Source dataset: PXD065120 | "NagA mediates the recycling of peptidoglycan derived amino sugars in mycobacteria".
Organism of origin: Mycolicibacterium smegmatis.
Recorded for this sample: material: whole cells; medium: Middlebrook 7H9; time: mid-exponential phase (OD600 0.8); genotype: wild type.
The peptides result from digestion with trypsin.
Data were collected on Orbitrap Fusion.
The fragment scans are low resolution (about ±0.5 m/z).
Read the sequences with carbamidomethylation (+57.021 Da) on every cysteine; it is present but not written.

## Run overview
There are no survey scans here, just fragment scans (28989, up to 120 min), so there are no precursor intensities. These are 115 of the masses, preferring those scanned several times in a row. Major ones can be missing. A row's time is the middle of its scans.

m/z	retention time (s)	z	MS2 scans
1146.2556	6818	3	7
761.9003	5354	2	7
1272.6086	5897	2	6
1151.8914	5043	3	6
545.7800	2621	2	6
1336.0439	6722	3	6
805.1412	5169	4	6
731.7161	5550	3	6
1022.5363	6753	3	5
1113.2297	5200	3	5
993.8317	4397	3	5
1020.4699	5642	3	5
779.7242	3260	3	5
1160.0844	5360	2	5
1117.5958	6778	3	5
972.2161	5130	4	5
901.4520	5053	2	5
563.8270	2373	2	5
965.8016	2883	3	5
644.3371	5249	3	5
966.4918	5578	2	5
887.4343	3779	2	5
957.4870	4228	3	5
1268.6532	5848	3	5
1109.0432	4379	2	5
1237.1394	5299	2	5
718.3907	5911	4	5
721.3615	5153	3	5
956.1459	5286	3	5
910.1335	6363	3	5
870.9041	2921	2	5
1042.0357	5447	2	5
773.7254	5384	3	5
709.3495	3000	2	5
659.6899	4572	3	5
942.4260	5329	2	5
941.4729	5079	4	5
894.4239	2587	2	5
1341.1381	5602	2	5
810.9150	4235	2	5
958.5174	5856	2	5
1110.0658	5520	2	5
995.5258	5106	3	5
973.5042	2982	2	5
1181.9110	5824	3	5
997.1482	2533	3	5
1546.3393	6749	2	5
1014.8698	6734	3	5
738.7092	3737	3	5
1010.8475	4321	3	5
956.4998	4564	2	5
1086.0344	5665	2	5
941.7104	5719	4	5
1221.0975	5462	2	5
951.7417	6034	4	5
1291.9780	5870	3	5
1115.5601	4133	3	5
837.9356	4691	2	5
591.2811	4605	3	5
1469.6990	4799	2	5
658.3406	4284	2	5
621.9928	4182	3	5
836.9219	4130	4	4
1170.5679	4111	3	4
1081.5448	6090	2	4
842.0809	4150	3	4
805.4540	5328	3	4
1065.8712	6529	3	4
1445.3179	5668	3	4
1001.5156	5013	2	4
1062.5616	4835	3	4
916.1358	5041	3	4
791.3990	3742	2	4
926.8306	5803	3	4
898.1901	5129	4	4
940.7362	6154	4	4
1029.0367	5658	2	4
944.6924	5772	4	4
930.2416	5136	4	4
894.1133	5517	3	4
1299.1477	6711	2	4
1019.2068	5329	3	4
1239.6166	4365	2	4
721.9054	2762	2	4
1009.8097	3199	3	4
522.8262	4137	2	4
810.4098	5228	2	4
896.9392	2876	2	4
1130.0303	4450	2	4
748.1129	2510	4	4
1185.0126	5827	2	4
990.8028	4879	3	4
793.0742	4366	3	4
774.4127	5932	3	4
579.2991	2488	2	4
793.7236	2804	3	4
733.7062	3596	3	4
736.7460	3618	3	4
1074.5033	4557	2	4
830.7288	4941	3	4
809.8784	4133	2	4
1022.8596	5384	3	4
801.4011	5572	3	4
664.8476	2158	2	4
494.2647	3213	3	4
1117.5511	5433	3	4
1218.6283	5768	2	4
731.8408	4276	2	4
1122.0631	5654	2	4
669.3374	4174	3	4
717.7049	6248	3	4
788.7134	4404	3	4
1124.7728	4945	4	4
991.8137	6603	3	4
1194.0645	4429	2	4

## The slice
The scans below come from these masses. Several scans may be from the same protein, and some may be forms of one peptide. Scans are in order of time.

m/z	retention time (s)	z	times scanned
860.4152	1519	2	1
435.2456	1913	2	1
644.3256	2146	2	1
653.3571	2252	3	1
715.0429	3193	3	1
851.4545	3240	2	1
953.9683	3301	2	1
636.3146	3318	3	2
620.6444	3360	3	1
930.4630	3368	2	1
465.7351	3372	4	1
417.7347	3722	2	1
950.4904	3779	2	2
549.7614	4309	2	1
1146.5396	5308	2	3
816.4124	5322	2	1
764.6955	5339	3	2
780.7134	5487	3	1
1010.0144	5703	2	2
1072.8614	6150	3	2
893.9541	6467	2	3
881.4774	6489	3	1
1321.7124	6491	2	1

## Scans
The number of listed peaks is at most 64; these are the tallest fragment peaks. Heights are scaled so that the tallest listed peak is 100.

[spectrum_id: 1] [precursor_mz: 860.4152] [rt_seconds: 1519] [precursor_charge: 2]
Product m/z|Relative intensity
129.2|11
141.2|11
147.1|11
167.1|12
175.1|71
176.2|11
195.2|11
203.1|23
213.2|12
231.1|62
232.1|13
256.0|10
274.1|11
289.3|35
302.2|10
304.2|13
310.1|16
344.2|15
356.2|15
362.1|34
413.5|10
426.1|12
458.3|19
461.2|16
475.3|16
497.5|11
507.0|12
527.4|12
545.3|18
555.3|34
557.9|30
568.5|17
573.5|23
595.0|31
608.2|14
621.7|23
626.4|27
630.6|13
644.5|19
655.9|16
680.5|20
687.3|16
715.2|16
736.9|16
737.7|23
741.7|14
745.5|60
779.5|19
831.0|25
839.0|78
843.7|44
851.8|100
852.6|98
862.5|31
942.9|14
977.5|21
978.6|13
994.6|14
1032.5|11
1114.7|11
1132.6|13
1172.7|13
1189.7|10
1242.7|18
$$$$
Plausible peptides: {"TEMVAGHGGLSGRYER": "very high"}
Fragment ions: y1 = 175.1, y2 = 304.2, y5 = 680.5, y9 = 994.6, y11++ = 595.0, y12++ = 630.6, y14++ = 745.5, b2 = 231.1, b3 = 362.1, b4 = 461.2, y9-NH3 = 977.5, y10-NH3 = 1114.7, y12-NH3 = 1242.7, b2-H2O = 213.2, b3-H2O = 344.2, a2 = 203.1, prec-H2O++ = 851.8, y9-NH3 iso1 = 978.6

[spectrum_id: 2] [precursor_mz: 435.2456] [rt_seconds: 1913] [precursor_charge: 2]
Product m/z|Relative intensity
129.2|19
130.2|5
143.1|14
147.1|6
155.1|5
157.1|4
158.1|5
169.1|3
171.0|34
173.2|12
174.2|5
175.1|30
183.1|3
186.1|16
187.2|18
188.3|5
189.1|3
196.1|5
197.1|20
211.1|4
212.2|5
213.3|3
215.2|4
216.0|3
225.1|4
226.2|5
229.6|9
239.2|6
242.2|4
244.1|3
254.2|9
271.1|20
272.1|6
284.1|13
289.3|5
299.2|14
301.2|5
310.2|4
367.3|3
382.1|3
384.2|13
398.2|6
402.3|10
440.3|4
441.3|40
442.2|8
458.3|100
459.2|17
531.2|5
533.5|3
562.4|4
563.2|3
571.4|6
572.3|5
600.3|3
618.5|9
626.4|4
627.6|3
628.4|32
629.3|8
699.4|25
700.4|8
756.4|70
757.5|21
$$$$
Plausible peptides: {"LGAGLPGER": "very high"}
Fragment ions: y1 = 175.1, y4 = 458.3, y4++ = 229.6, y5 = 571.4, y6 = 628.4, y7 = 699.4, y8 = 756.4, b2 = 171.0, b3 = 242.2, b4 = 299.2, y1-H2O = 157.1, y4-H2O = 440.3, y4-NH3 = 441.3, a2 = 143.1, a5 = 384.2, y4-NH3 iso1 = 442.2, y4 iso1 = 459.2, y6 iso1 = 629.3, y7 iso1 = 700.4, y8 iso1 = 757.5

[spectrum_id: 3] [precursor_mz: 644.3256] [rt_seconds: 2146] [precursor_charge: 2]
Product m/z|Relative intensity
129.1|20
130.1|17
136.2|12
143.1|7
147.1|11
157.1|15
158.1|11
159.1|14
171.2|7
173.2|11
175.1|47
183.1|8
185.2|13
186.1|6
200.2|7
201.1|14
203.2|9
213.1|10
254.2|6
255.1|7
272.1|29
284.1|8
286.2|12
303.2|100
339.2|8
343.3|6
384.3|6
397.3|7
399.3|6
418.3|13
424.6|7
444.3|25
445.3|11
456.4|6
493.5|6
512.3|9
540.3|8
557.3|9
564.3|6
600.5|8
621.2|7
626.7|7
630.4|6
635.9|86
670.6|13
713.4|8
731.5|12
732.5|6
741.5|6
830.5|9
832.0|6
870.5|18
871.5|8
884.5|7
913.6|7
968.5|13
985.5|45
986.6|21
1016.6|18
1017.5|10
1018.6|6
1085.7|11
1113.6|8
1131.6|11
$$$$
Plausible peptides: {"RDWVIAEDGAR": "very high"}
Fragment ions: y1 = 175.1, y3 = 303.2, y4 = 418.3, y7 = 731.5, y8 = 830.5, y9 = 1016.6, y10 = 1131.6, b2 = 272.1, b4 = 557.3, b6 = 741.5, b7 = 870.5, b8 = 985.5, y1-H2O = 157.1, y3-NH3 = 286.2, b2-H2O = 254.2, b2-NH3 = 255.1, b4-NH3 = 540.3, b8-NH3 = 968.5, a1 = 129.1, W immonium = 159.1, y7 iso1 = 732.5, b7 iso1 = 871.5, b8 iso1 = 986.6, y9 iso1 = 1017.5

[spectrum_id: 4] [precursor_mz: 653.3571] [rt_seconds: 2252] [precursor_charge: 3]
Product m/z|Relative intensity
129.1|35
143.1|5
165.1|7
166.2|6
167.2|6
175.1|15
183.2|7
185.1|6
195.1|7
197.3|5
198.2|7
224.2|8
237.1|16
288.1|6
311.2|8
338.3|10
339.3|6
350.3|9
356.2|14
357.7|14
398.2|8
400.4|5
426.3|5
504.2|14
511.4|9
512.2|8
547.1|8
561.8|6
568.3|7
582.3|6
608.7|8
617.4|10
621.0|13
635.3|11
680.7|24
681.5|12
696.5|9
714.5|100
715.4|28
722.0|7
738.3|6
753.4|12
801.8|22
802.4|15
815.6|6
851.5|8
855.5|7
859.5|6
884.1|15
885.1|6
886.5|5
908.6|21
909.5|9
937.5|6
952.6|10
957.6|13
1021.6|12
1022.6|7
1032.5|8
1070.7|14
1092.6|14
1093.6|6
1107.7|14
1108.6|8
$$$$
Plausible peptides: {"KLNPNGGAIALGHPLGGSGAR with an M+1 precursor": "high"}
Fragment ions: y1 = 175.1, y6 = 504.2, y7 = 617.4, y8 = 714.5, y8++ = 357.7, y9 = 851.5, y10 = 908.6, y11 = 1021.6, y11++ = 511.4, y12 = 1092.6, y12++ = 547.1, y18++ = 801.8, b3 = 356.2, b3-H2O = 338.3, b2-H2O or y5++ = 224.2, y8 iso1 = 715.4, y10 iso1 = 909.5, y11 iso1 = 1022.6, y12 iso1 = 1093.6

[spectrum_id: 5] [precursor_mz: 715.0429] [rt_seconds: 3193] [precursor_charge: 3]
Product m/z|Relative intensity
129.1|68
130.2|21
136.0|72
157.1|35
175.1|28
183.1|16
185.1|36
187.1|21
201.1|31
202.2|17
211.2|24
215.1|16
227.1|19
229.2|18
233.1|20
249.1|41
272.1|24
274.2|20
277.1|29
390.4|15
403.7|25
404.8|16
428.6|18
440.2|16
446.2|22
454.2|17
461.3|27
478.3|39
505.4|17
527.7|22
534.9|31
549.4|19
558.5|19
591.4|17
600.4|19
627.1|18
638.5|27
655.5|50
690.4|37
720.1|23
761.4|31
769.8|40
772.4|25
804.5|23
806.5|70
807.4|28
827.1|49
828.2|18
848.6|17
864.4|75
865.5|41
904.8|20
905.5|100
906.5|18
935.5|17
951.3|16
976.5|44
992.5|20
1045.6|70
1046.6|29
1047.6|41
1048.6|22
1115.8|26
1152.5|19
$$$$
Plausible peptides: {"SRSDKYVFIAAGSAVTSEVR": "very high"}
Fragment ions: y1 = 175.1, y2 = 274.2, y5 = 591.4, y6 = 690.4, y7 = 761.4, y8 = 848.6, y9 = 905.5, y10 = 976.5, y11 = 1047.6, b4 = 446.2, b18++ = 935.5, y1-H2O = 157.1, b2-NH3 = 227.1, Y immonium = 136.0, y9 iso1 = 906.5, y11 iso1 = 1048.6

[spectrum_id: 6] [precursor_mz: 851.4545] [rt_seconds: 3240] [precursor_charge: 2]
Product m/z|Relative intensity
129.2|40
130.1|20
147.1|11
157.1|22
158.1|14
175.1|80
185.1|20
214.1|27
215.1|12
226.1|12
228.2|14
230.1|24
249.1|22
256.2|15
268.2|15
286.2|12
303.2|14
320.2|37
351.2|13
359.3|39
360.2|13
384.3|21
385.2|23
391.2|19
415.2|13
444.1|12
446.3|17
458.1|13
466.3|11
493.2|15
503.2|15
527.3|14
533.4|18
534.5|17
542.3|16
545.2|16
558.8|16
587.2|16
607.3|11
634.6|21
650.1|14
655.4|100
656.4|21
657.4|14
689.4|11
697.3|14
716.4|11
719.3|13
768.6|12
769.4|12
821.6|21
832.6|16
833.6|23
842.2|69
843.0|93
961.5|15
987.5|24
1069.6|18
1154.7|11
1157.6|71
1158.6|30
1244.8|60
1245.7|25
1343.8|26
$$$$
Plausible peptides: {"TKEVSPVEVAESSLAR": "very high"}
Fragment ions: y1 = 175.1, y4 = 446.3, y5 = 533.4, y8 = 832.6, y9 = 961.5, y11 = 1157.6, y12 = 1244.8, y13 = 1343.8, b2 = 230.1, b4 = 458.1, b5 = 545.2, y1-H2O = 157.1, y2-H2O = 228.2, y7-NH3 = 716.4, b5-H2O = 527.3, y3 or b3 = 359.3, prec-H2O++ = 842.2, y11 iso1 = 1158.6, y12 iso1 = 1245.7

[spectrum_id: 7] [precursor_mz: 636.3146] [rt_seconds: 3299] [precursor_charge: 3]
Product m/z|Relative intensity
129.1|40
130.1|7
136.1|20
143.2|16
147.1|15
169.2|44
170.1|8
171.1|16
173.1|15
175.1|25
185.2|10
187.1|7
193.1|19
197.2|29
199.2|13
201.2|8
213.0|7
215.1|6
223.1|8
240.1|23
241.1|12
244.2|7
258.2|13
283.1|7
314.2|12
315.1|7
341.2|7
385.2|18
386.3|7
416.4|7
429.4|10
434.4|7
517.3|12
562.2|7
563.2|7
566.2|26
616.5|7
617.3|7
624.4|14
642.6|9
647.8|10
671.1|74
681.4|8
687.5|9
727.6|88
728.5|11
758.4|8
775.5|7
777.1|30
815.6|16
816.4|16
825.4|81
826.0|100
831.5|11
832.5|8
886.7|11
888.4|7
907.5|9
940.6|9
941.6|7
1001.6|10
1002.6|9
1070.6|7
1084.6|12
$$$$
Plausible peptides: {"EQPVLGGYRPEDYVER": "very high"}
Fragment ions: y1 = 175.1, y4 = 566.2, y7 = 907.5, y10++ = 642.6, y11++ = 671.1, y12++ = 727.6, y13++ = 777.1, y14++ = 825.4, b2 = 258.2, b6 = 624.4, y3-H2O = 385.2, b2-H2O = 240.1, Y immonium = 136.1

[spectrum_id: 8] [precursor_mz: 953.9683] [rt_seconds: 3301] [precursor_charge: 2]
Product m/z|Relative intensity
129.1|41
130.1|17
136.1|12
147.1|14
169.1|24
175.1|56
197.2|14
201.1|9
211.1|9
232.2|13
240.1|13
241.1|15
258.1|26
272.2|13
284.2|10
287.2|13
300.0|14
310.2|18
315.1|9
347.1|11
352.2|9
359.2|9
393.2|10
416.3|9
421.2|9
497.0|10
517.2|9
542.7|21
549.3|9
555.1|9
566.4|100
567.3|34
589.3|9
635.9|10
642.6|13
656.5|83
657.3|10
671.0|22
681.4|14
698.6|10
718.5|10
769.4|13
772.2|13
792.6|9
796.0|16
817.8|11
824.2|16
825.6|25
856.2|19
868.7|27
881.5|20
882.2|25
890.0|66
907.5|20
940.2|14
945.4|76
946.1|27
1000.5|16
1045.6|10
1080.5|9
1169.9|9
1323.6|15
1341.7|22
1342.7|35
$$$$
Same neutral mass as scan 7, in a different charge state and at about the same time. Recurring here: that scan's b2, y1, y4, y7, y10++, y11++ and y14++.
Plausible peptides: {"EQPVLGGYRPEDYVER": "very high"}
Fragment ions: y1 = 175.1, y4 = 566.4, y7 = 907.5, y10++ = 642.6, y11++ = 671.0, y14++ = 825.6, b2 = 258.1, b9 = 1000.5, b12 = 1341.7, y2-NH3 = 287.2, b2-H2O = 240.1, b2-NH3 = 241.1, b10-NH3 = 1080.5, b5-H2O or y4-NH3 = 549.3, b7 or y5 = 681.4, b12-H2O or y11-NH3 = 1323.6, prec-H2O++ = 945.4, Y immonium = 136.1

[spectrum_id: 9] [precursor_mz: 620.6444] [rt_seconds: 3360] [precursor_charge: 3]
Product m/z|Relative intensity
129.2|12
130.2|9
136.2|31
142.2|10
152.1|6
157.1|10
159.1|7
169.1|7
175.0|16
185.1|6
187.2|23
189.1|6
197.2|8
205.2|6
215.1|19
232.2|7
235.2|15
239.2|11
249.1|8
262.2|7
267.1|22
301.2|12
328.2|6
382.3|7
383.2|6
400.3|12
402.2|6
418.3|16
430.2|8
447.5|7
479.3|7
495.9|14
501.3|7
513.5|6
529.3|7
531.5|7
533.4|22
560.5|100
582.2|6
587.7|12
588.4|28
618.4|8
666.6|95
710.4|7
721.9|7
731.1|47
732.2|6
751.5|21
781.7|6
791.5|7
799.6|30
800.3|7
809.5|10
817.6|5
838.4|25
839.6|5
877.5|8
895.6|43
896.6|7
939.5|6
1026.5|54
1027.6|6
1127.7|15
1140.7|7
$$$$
Plausible peptides: {"VYHEPDERFWVGIGR": "very high"}
Fragment ions: y1 = 175.0, y2 = 232.2, y4 = 402.2, y8++ = 495.9, y9++ = 560.5, y11++ = 666.6, y12++ = 731.1, y13++ = 799.6, y13+++ = 533.4, b3 = 400.3, b4 = 529.3, b8 = 1026.5, y1-H2O = 157.1, y2-NH3 = 215.1, y3-NH3 = 328.2, b3-H2O = 382.3, a2 = 235.2, b9++ or y14+++ = 587.7, Y immonium = 136.2, W immonium = 159.1, b8 iso1 = 1027.6

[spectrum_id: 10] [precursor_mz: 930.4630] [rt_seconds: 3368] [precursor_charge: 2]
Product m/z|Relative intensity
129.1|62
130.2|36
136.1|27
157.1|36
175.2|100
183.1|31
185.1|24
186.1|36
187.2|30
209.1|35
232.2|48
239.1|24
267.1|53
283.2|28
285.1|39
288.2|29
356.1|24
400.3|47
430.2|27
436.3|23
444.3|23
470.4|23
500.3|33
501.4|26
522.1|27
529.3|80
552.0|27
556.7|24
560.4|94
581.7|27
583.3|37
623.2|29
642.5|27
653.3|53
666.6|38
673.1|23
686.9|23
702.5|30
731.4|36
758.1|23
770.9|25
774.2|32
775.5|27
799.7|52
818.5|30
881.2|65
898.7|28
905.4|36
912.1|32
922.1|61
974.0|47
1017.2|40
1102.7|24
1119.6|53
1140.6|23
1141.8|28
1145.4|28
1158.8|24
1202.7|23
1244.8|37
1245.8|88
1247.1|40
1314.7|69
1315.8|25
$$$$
Same neutral mass as scan 9, in a different charge state and at about the same time. Recurring here: that scan's b3, b4, y1, y2, y9++, y11++ and y13++.
Plausible peptides: {"VYHEPDERFWVGIGR": "very high"}
Fragment ions: y1 = 175.2, y2 = 232.2, y5 = 501.4, y9 = 1119.6, y9++ = 560.4, y11++ = 666.6, y13++ = 799.7, y14++ = 881.2, b3 = 400.3, b4 = 529.3, y1-H2O = 157.1, y9-NH3 = 1102.7, Y immonium = 136.1

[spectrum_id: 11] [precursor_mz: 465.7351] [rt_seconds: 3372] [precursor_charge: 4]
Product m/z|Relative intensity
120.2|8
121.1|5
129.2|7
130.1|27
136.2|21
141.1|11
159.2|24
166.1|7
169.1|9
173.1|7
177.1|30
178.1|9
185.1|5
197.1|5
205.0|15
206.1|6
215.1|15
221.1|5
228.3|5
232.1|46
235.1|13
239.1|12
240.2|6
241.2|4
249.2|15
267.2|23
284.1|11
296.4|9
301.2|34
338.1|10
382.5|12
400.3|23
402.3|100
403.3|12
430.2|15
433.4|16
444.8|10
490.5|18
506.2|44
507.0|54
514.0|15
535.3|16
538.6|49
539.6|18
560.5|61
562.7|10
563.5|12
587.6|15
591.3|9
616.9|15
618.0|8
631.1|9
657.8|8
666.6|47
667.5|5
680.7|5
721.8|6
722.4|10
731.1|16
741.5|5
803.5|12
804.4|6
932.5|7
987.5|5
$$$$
Same neutral mass as scan 9, at another charge and at about the same time. The peaks in common include scan 9's b3, y2, y4, y9++, y11++ and y12++.
Plausible peptides: {"VYHEPDERFWVGIGR": "very high"}
Fragment ions: y2 = 232.1, y3++ = 173.1, y4 = 402.3, y9++ = 560.5, y11++ = 666.6, y11+++ = 444.8, y12++ = 731.1, b3 = 400.3, b6 = 741.5, b8++ = 514.0, b9++ = 587.6, b10++ = 680.7, b12+++ = 506.2, y2-NH3 = 215.1, a2 = 235.1, F immonium = 120.2, Y immonium = 136.2, W immonium = 159.2, y4 iso1 = 403.3

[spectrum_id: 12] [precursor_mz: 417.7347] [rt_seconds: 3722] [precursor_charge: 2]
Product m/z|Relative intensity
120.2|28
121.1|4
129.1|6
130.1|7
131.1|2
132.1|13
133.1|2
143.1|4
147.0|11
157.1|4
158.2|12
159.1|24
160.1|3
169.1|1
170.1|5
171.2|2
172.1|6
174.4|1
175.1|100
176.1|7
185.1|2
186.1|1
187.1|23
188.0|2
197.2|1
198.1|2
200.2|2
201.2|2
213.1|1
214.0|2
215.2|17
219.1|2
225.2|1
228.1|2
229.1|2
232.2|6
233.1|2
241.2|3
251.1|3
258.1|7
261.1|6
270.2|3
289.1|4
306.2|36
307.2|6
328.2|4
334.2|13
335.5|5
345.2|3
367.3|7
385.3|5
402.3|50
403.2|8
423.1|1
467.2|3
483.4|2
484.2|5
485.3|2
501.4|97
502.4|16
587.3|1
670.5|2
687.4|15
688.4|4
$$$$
Compared with scan 9, this peptide measures about 1025.46 Da lighter. The peaks in common include scan 9's y1, y2 and y4.
Plausible peptides: {"FWVGIGR": "very high"}
Fragment ions: y1 = 175.1, y2 = 232.2, y3 = 345.2, y4 = 402.3, y5 = 501.4, y6 = 687.4, b2 = 334.2, y1-H2O = 157.1, y1-NH3 = 158.2, y2-NH3 = 215.2, y3-NH3 = 328.2, y4-NH3 = 385.3, a2 = 306.2, W immonium = 159.1, y4 iso1 = 403.2, y5 iso1 = 502.4, y6 iso1 = 688.4

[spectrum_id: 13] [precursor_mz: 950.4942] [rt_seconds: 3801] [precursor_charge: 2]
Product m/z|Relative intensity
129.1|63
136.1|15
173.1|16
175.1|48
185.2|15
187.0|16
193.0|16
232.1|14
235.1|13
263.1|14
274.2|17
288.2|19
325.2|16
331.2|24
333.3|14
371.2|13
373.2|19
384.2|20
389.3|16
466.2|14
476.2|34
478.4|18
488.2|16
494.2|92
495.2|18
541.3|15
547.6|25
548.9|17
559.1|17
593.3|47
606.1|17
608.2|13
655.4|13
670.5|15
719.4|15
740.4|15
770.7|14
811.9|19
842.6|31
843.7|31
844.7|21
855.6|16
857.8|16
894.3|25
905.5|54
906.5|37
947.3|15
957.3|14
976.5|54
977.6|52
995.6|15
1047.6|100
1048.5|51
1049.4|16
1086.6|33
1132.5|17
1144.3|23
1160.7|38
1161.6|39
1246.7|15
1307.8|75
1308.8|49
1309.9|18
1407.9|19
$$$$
Relative to scan 5, this peptide measures about 243.13 Da lighter. The peaks in common include that scan's y2, y9, y10 and y11.
Plausible peptides: {"SDKYVFIAAGSAVTSEVR": "very high"}
Fragment ions: y2 = 274.2, y9 = 905.5, y10 = 976.5, y11 = 1047.6, y12 = 1160.7, y13 = 1307.8, b3 = 331.2, b4 = 494.2, b5 = 593.3, b6 = 740.4, b9 = 995.6, b12++ = 606.1, b13++ = 655.4, b2-H2O = 185.2, b4-H2O = 476.2, a4 = 466.2, y1 or a2 = 175.1, Y immonium = 136.1, b4 iso1 = 495.2, y9 iso1 = 906.5, y11 iso1 = 1048.5, y13 iso1 = 1308.8

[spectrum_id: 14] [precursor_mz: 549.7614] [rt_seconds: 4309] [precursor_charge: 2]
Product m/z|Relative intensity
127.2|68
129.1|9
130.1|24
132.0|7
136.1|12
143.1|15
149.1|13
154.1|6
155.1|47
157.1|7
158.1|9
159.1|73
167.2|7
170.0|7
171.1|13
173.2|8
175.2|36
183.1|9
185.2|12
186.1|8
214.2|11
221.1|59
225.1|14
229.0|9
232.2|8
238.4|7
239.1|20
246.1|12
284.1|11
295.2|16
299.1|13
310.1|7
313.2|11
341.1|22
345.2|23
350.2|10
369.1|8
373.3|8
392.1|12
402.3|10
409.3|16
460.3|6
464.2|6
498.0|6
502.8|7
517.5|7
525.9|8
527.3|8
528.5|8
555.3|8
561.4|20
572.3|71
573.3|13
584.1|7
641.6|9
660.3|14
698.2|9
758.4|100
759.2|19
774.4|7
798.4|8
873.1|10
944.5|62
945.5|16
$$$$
Plausible peptides: {"GPWWYYAR": "very high"}
Fragment ions: y1 = 175.2, y2 = 246.1, y3 = 409.3, y4 = 572.3, y5 = 758.4, y6 = 944.5, b2 = 155.1, b3 = 341.1, b4 = 527.3, y1-H2O = 157.1, y1-NH3 = 158.1, y4-NH3 = 555.3, a2 = 127.2, a3 = 313.2, Y immonium = 136.1, W immonium = 159.1, y4 iso1 = 573.3, y5 iso1 = 759.2, y6 iso1 = 945.5

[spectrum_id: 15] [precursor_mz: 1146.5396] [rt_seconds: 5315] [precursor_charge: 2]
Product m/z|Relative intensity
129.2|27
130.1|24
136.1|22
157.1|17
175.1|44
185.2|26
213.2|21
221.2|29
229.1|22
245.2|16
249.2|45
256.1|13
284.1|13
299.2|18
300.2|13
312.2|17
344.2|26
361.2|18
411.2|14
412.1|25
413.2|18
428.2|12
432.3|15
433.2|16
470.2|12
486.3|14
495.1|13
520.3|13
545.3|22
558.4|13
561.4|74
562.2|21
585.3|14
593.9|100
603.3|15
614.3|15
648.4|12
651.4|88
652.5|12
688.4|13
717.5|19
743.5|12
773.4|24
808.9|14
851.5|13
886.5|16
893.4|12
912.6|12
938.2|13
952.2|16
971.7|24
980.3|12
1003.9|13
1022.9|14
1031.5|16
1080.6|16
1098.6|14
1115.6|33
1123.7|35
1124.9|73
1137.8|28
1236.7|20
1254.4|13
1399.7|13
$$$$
Plausible peptides: {"TFYYTTVDDAWRPDTVWR": "very high"}
Fragment ions: y1 = 175.1, y2 = 361.2, y4 = 561.4, y6 = 773.4, y8 = 1115.6, y9++ = 593.9, y10++ = 651.4, b2 = 249.2, b3 = 412.1, y1-H2O = 157.1, y2-NH3 = 344.2, y8-NH3 = 1098.6, y11-NH3 = 1399.7, a2 = 221.2, a5 = 648.4, y13++ or b13++ = 808.9, prec-H2O++ = 1137.8, Y immonium = 136.1, y4 iso1 = 562.2

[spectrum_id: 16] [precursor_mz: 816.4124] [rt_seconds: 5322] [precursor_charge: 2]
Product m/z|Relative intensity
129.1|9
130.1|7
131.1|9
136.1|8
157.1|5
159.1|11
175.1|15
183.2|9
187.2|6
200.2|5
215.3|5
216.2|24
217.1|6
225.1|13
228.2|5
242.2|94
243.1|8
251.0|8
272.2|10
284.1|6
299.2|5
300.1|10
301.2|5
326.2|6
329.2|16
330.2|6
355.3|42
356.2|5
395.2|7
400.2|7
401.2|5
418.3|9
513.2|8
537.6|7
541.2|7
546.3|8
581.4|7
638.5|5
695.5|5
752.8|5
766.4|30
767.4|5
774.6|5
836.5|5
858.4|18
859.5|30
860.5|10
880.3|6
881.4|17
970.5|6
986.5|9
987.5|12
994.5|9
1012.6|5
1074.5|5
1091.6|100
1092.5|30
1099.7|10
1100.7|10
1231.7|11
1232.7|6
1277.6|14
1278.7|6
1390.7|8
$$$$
Plausible peptides: {"IQLWPIDANGEYGR": "very high"}
Fragment ions: y1 = 175.1, y3 = 395.2, y5 = 581.4, y6 = 695.5, y7 = 766.4, y8 = 881.4, y9 = 994.5, y10 = 1091.6, y10++ = 546.3, y11 = 1277.6, y12 = 1390.7, b2 = 242.2, b3 = 355.3, b4 = 541.2, b5 = 638.5, y1-H2O = 157.1, y2-NH3 = 215.3, y10-NH3 = 1074.5, b2-NH3 = 225.1, Y immonium = 136.1, W immonium = 159.1, b3 iso1 = 356.2, y7 iso1 = 767.4, y10 iso1 = 1092.5, y11 iso1 = 1278.7

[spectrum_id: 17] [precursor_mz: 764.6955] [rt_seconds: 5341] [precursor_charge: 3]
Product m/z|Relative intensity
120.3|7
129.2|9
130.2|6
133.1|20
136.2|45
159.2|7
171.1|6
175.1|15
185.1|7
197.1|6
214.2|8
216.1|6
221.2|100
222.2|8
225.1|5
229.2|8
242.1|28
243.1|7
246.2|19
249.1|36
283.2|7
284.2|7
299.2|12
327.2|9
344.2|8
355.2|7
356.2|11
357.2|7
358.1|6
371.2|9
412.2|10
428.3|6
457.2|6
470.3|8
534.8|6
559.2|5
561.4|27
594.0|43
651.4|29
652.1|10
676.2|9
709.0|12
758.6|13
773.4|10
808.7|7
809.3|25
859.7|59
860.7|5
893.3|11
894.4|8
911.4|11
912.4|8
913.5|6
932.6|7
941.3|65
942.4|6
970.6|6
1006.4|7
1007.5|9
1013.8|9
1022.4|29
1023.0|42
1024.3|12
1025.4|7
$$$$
The same neutral mass as scan 15, in a different charge state and at about the same time. Recurring here: that scan's b2, b3, y1, y4, y6, y9++ and y10++.
Plausible peptides: {"TFYYTTVDDAWRPDTVWR": "very high"}
Fragment ions: y1 = 175.1, y4 = 561.4, y6 = 773.4, y9++ = 594.0, y10++ = 651.4, y11++ = 709.0, y12++ = 758.6, y14++ = 859.7, y15++ = 941.3, y16++ = 1022.4, b2 = 249.1, b3 = 412.2, y2-NH3 = 344.2, a2 = 221.2, b5 or y5 = 676.2, b13++ or y13++ = 809.3, Y immonium = 136.2, W immonium = 159.2

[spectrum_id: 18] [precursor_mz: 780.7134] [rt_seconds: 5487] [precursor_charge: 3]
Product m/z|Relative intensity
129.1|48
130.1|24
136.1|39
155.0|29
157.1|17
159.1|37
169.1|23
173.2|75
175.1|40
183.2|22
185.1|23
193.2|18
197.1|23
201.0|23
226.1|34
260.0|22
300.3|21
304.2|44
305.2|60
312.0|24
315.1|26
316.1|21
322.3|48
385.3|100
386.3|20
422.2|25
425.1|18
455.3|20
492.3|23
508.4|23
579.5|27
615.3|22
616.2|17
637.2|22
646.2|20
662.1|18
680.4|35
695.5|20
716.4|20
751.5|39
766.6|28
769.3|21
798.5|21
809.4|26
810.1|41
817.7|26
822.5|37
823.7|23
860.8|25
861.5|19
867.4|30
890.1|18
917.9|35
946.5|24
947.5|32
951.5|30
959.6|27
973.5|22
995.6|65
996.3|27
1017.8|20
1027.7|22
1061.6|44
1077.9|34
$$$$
Plausible peptides: {"SDPFVRWEDGTVEAATAAYVR": "very high"}
Fragment ions: y1 = 175.1, y4 = 508.4, y5 = 579.5, y6 = 680.4, y7 = 751.5, y8 = 822.5, y9 = 951.5, y17++ = 947.5, b3 = 300.3, b11++ = 646.2, b12++ = 695.5, b2-H2O = 185.1, Y immonium = 136.1, W immonium = 159.1, y8 iso1 = 823.7

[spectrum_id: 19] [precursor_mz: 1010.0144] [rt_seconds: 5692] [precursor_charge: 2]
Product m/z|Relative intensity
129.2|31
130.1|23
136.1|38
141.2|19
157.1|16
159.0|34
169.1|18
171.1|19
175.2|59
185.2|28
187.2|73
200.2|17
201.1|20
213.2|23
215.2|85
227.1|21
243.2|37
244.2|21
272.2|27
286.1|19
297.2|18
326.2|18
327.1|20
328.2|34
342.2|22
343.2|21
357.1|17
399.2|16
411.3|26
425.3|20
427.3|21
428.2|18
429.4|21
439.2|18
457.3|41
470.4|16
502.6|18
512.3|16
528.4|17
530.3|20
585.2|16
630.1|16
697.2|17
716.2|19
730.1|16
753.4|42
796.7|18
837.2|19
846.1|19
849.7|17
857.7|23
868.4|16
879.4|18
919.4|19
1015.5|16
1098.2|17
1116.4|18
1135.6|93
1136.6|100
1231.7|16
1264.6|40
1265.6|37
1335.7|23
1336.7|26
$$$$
Plausible peptides: {"TLLEVGAAEPAVDYVNAMR": "very high"}
Fragment ions: y1 = 175.2, y6 = 753.4, y7 = 868.4, y10 = 1135.6, y11 = 1264.6, y12 = 1335.7, b2 = 215.2, b3 = 328.2, b4 = 457.3, y1-H2O = 157.1, b4-H2O = 439.2, a2 = 187.2, a4 = 429.4, a5 = 528.4, Y immonium = 136.1, y11 iso1 = 1265.6

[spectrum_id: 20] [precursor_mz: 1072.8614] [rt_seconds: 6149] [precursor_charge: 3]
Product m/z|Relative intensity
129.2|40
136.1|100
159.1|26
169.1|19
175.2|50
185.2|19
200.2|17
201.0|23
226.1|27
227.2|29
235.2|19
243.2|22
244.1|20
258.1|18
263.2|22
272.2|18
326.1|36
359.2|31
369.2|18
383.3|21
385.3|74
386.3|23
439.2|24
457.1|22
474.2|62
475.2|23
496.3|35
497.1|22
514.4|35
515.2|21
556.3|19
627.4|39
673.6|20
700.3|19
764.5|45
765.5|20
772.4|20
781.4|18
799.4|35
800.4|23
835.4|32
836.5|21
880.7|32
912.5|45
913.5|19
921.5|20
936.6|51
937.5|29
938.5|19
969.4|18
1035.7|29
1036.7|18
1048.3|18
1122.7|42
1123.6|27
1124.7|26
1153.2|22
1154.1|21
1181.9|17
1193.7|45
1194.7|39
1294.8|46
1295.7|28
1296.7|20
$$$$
Plausible peptides: {"DKDDPEVIGYLEAENAYTASVTAHLEPLR": "very high"}
Fragment ions: y1 = 175.2, y3 = 385.3, y4 = 514.4, y5 = 627.4, y6 = 764.5, y7 = 835.4, y8 = 936.6, y9 = 1035.7, y10 = 1122.7, y11 = 1193.7, y12 = 1294.8, y21++ = 1153.2, b3 = 359.2, b4 = 474.2, b6 = 700.3, b7 = 799.4, b8 = 912.5, b9 = 969.4, b16++ = 880.7, b19++ = 1048.3, y4-H2O = 496.3, b2-H2O = 226.1, b2-NH3 = 227.2, b7-H2O = 781.4, b4-NH3 or b8++ = 457.1, Y immonium = 136.1, y3 iso1 = 386.3, b4 iso1 = 475.2, y6 iso1 = 765.5, b7 iso1 = 800.4, y7 iso1 = 836.5, b8 iso1 = 913.5, y8 iso1 = 937.5, y9 iso1 = 1036.7, y10 iso1 = 1123.6, y11 iso1 = 1194.7

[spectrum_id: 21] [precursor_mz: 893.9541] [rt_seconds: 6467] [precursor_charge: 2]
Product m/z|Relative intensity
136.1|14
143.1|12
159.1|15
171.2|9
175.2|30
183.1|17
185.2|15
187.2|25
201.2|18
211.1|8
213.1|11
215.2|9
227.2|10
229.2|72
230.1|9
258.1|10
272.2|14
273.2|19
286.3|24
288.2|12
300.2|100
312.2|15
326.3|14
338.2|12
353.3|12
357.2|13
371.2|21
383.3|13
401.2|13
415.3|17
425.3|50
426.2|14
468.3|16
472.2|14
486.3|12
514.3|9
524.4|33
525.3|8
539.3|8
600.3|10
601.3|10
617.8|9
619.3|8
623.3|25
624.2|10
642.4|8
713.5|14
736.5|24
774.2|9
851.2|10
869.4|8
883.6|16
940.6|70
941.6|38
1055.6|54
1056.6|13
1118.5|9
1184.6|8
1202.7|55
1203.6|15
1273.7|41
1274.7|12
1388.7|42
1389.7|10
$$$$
Plausible peptides: {"LDAVDAFDGFLVVSYR": "very high"}
Fragment ions: y1 = 175.2, y2 = 338.2, y3 = 425.3, y4 = 524.4, y5 = 623.3, y6 = 736.5, y7 = 883.6, y8 = 940.6, y9 = 1055.6, y10 = 1202.7, y11 = 1273.7, y12 = 1388.7, b2 = 229.2, b3 = 300.2, b5 = 514.3, y10-H2O = 1184.6, b2-H2O = 211.1, a2 = 201.2, a3 = 272.2, a4 = 371.2, a5 = 486.3, Y immonium = 136.1, y3 iso1 = 426.2, y4 iso1 = 525.3, y5 iso1 = 624.2, y8 iso1 = 941.6, y9 iso1 = 1056.6, y10 iso1 = 1203.6, y11 iso1 = 1274.7, y12 iso1 = 1389.7

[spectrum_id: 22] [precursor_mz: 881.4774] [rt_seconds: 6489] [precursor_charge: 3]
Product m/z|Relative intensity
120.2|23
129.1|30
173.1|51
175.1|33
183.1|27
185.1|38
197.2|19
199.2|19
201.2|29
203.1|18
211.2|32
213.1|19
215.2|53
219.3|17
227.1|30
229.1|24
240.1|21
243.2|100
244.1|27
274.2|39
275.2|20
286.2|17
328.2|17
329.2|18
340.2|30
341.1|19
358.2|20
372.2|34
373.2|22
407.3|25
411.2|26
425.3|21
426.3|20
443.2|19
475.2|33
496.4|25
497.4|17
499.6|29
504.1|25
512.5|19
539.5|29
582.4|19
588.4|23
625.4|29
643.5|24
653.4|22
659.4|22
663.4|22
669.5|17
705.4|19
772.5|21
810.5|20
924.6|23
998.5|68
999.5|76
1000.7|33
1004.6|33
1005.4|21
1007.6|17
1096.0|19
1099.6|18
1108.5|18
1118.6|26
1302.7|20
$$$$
Plausible peptides: {"LEEVEPLLTAFVTTTPELALEQAK": "high"}
Fragment ions: y4 = 475.2, y5 = 588.4, y6 = 659.4, y7 = 772.5, y9 = 998.5, y10 = 1099.6, b2 = 243.2, b3 = 372.2, b7 = 810.5, y1-H2O = 129.1, y2-NH3 = 201.2, y3-H2O = 328.2, y3-NH3 = 329.2, a2 = 215.2, F immonium = 120.2

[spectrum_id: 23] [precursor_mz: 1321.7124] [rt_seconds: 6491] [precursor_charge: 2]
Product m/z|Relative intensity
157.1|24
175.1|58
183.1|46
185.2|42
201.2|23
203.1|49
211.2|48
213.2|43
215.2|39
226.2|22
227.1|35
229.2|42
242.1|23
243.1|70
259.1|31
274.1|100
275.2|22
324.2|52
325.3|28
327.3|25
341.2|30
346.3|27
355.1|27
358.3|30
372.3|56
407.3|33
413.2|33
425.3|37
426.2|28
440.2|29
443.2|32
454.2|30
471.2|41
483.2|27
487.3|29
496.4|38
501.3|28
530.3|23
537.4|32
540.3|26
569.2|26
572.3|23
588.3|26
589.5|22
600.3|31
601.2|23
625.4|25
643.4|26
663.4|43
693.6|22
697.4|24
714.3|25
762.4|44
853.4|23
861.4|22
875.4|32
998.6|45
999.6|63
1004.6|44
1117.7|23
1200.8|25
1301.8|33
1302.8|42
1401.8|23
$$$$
Same neutral mass as scan 22, in a different charge state and at about the same time. Recurring here: scan 22's b2, b3, y5 and y9.
Plausible peptides: {"LEEVEPLLTAFVTTTPELALEQAK": "high"}
Fragment ions: y3 = 346.3, y5 = 588.3, y9 = 998.6, y12 = 1301.8, b2 = 243.1, b3 = 372.3, b4 = 471.2, b5 = 600.3, b6 = 697.4, y2-NH3 = 201.2, a2 = 215.2, a5 = 572.3, y11 or y22++ = 1200.8

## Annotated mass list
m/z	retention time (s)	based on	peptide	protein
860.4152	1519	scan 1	TEMVAGHGGLSGRYER	Protease 2 (A0R4H9)
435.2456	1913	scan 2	LGAGLPGER	Protease 2 (A0R4H9)
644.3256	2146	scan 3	RDWVIAEDGAR	Protease 2 (A0R4H9)
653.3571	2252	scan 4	KLNPNGGAIALGHPLGGSGAR with an M+1 precursor	Acyl-CoA dehydrogenase (A0R2Q7)
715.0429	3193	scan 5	SRSDKYVFIAAGSAVTSEVR	Protease 2 (A0R4H9)
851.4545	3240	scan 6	TKEVSPVEVAESSLAR	amiD
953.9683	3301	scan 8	EQPVLGGYRPEDYVER	Protease 2 (A0R4H9)
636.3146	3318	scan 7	EQPVLGGYRPEDYVER	Protease 2 (A0R4H9)
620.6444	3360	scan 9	VYHEPDERFWVGIGR	Protease 2 (A0R4H9)
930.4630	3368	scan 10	VYHEPDERFWVGIGR	Protease 2 (A0R4H9)
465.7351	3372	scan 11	VYHEPDERFWVGIGR	Protease 2 (A0R4H9)
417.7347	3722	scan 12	FWVGIGR	Protease 2 (A0R4H9)
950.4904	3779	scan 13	SDKYVFIAAGSAVTSEVR	Protease 2 (A0R4H9)
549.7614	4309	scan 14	GPWWYYAR	Protease 2 (A0R4H9)
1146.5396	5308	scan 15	TFYYTTVDDAWRPDTVWR	Protease 2 (A0R4H9)
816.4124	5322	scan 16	IQLWPIDANGEYGR	Protease 2 (A0R4H9)
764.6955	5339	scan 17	TFYYTTVDDAWRPDTVWR	Protease 2 (A0R4H9)
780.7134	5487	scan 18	SDPFVRWEDGTVEAATAAYVR	amiD
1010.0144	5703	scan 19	TLLEVGAAEPAVDYVNAMR	amiD
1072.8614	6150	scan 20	DKDDPEVIGYLEAENAYTASVTAHLEPLR	Protease 2 (A0R4H9)
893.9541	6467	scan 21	LDAVDAFDGFLVVSYR	Protease 2 (A0R4H9)
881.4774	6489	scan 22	LEEVEPLLTAFVTTTPELALEQAK	amiD
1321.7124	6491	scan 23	LEEVEPLLTAFVTTTPELALEQAK	amiD

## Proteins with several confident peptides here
- Scans 1, 2, 3, 5, 7, 8, 9, 10, 11, 12, 13, 14, 15, 16, 17, 20 and 21: 13 peptides of Protease 2 (MSMEG_5839, A0R4H9). These scans cover residues 35-63, 86-93, 202-219, 222-265, 337-352, 359-372, 426-452 and 669-684 of its 718 residues.
- Scans 6, 18, 19, 22 and 23: 4 peptides of Amidase (amiD, I7FF89). These scans cover residues 17-56, 333-351 and 383-403 of its 468 residues.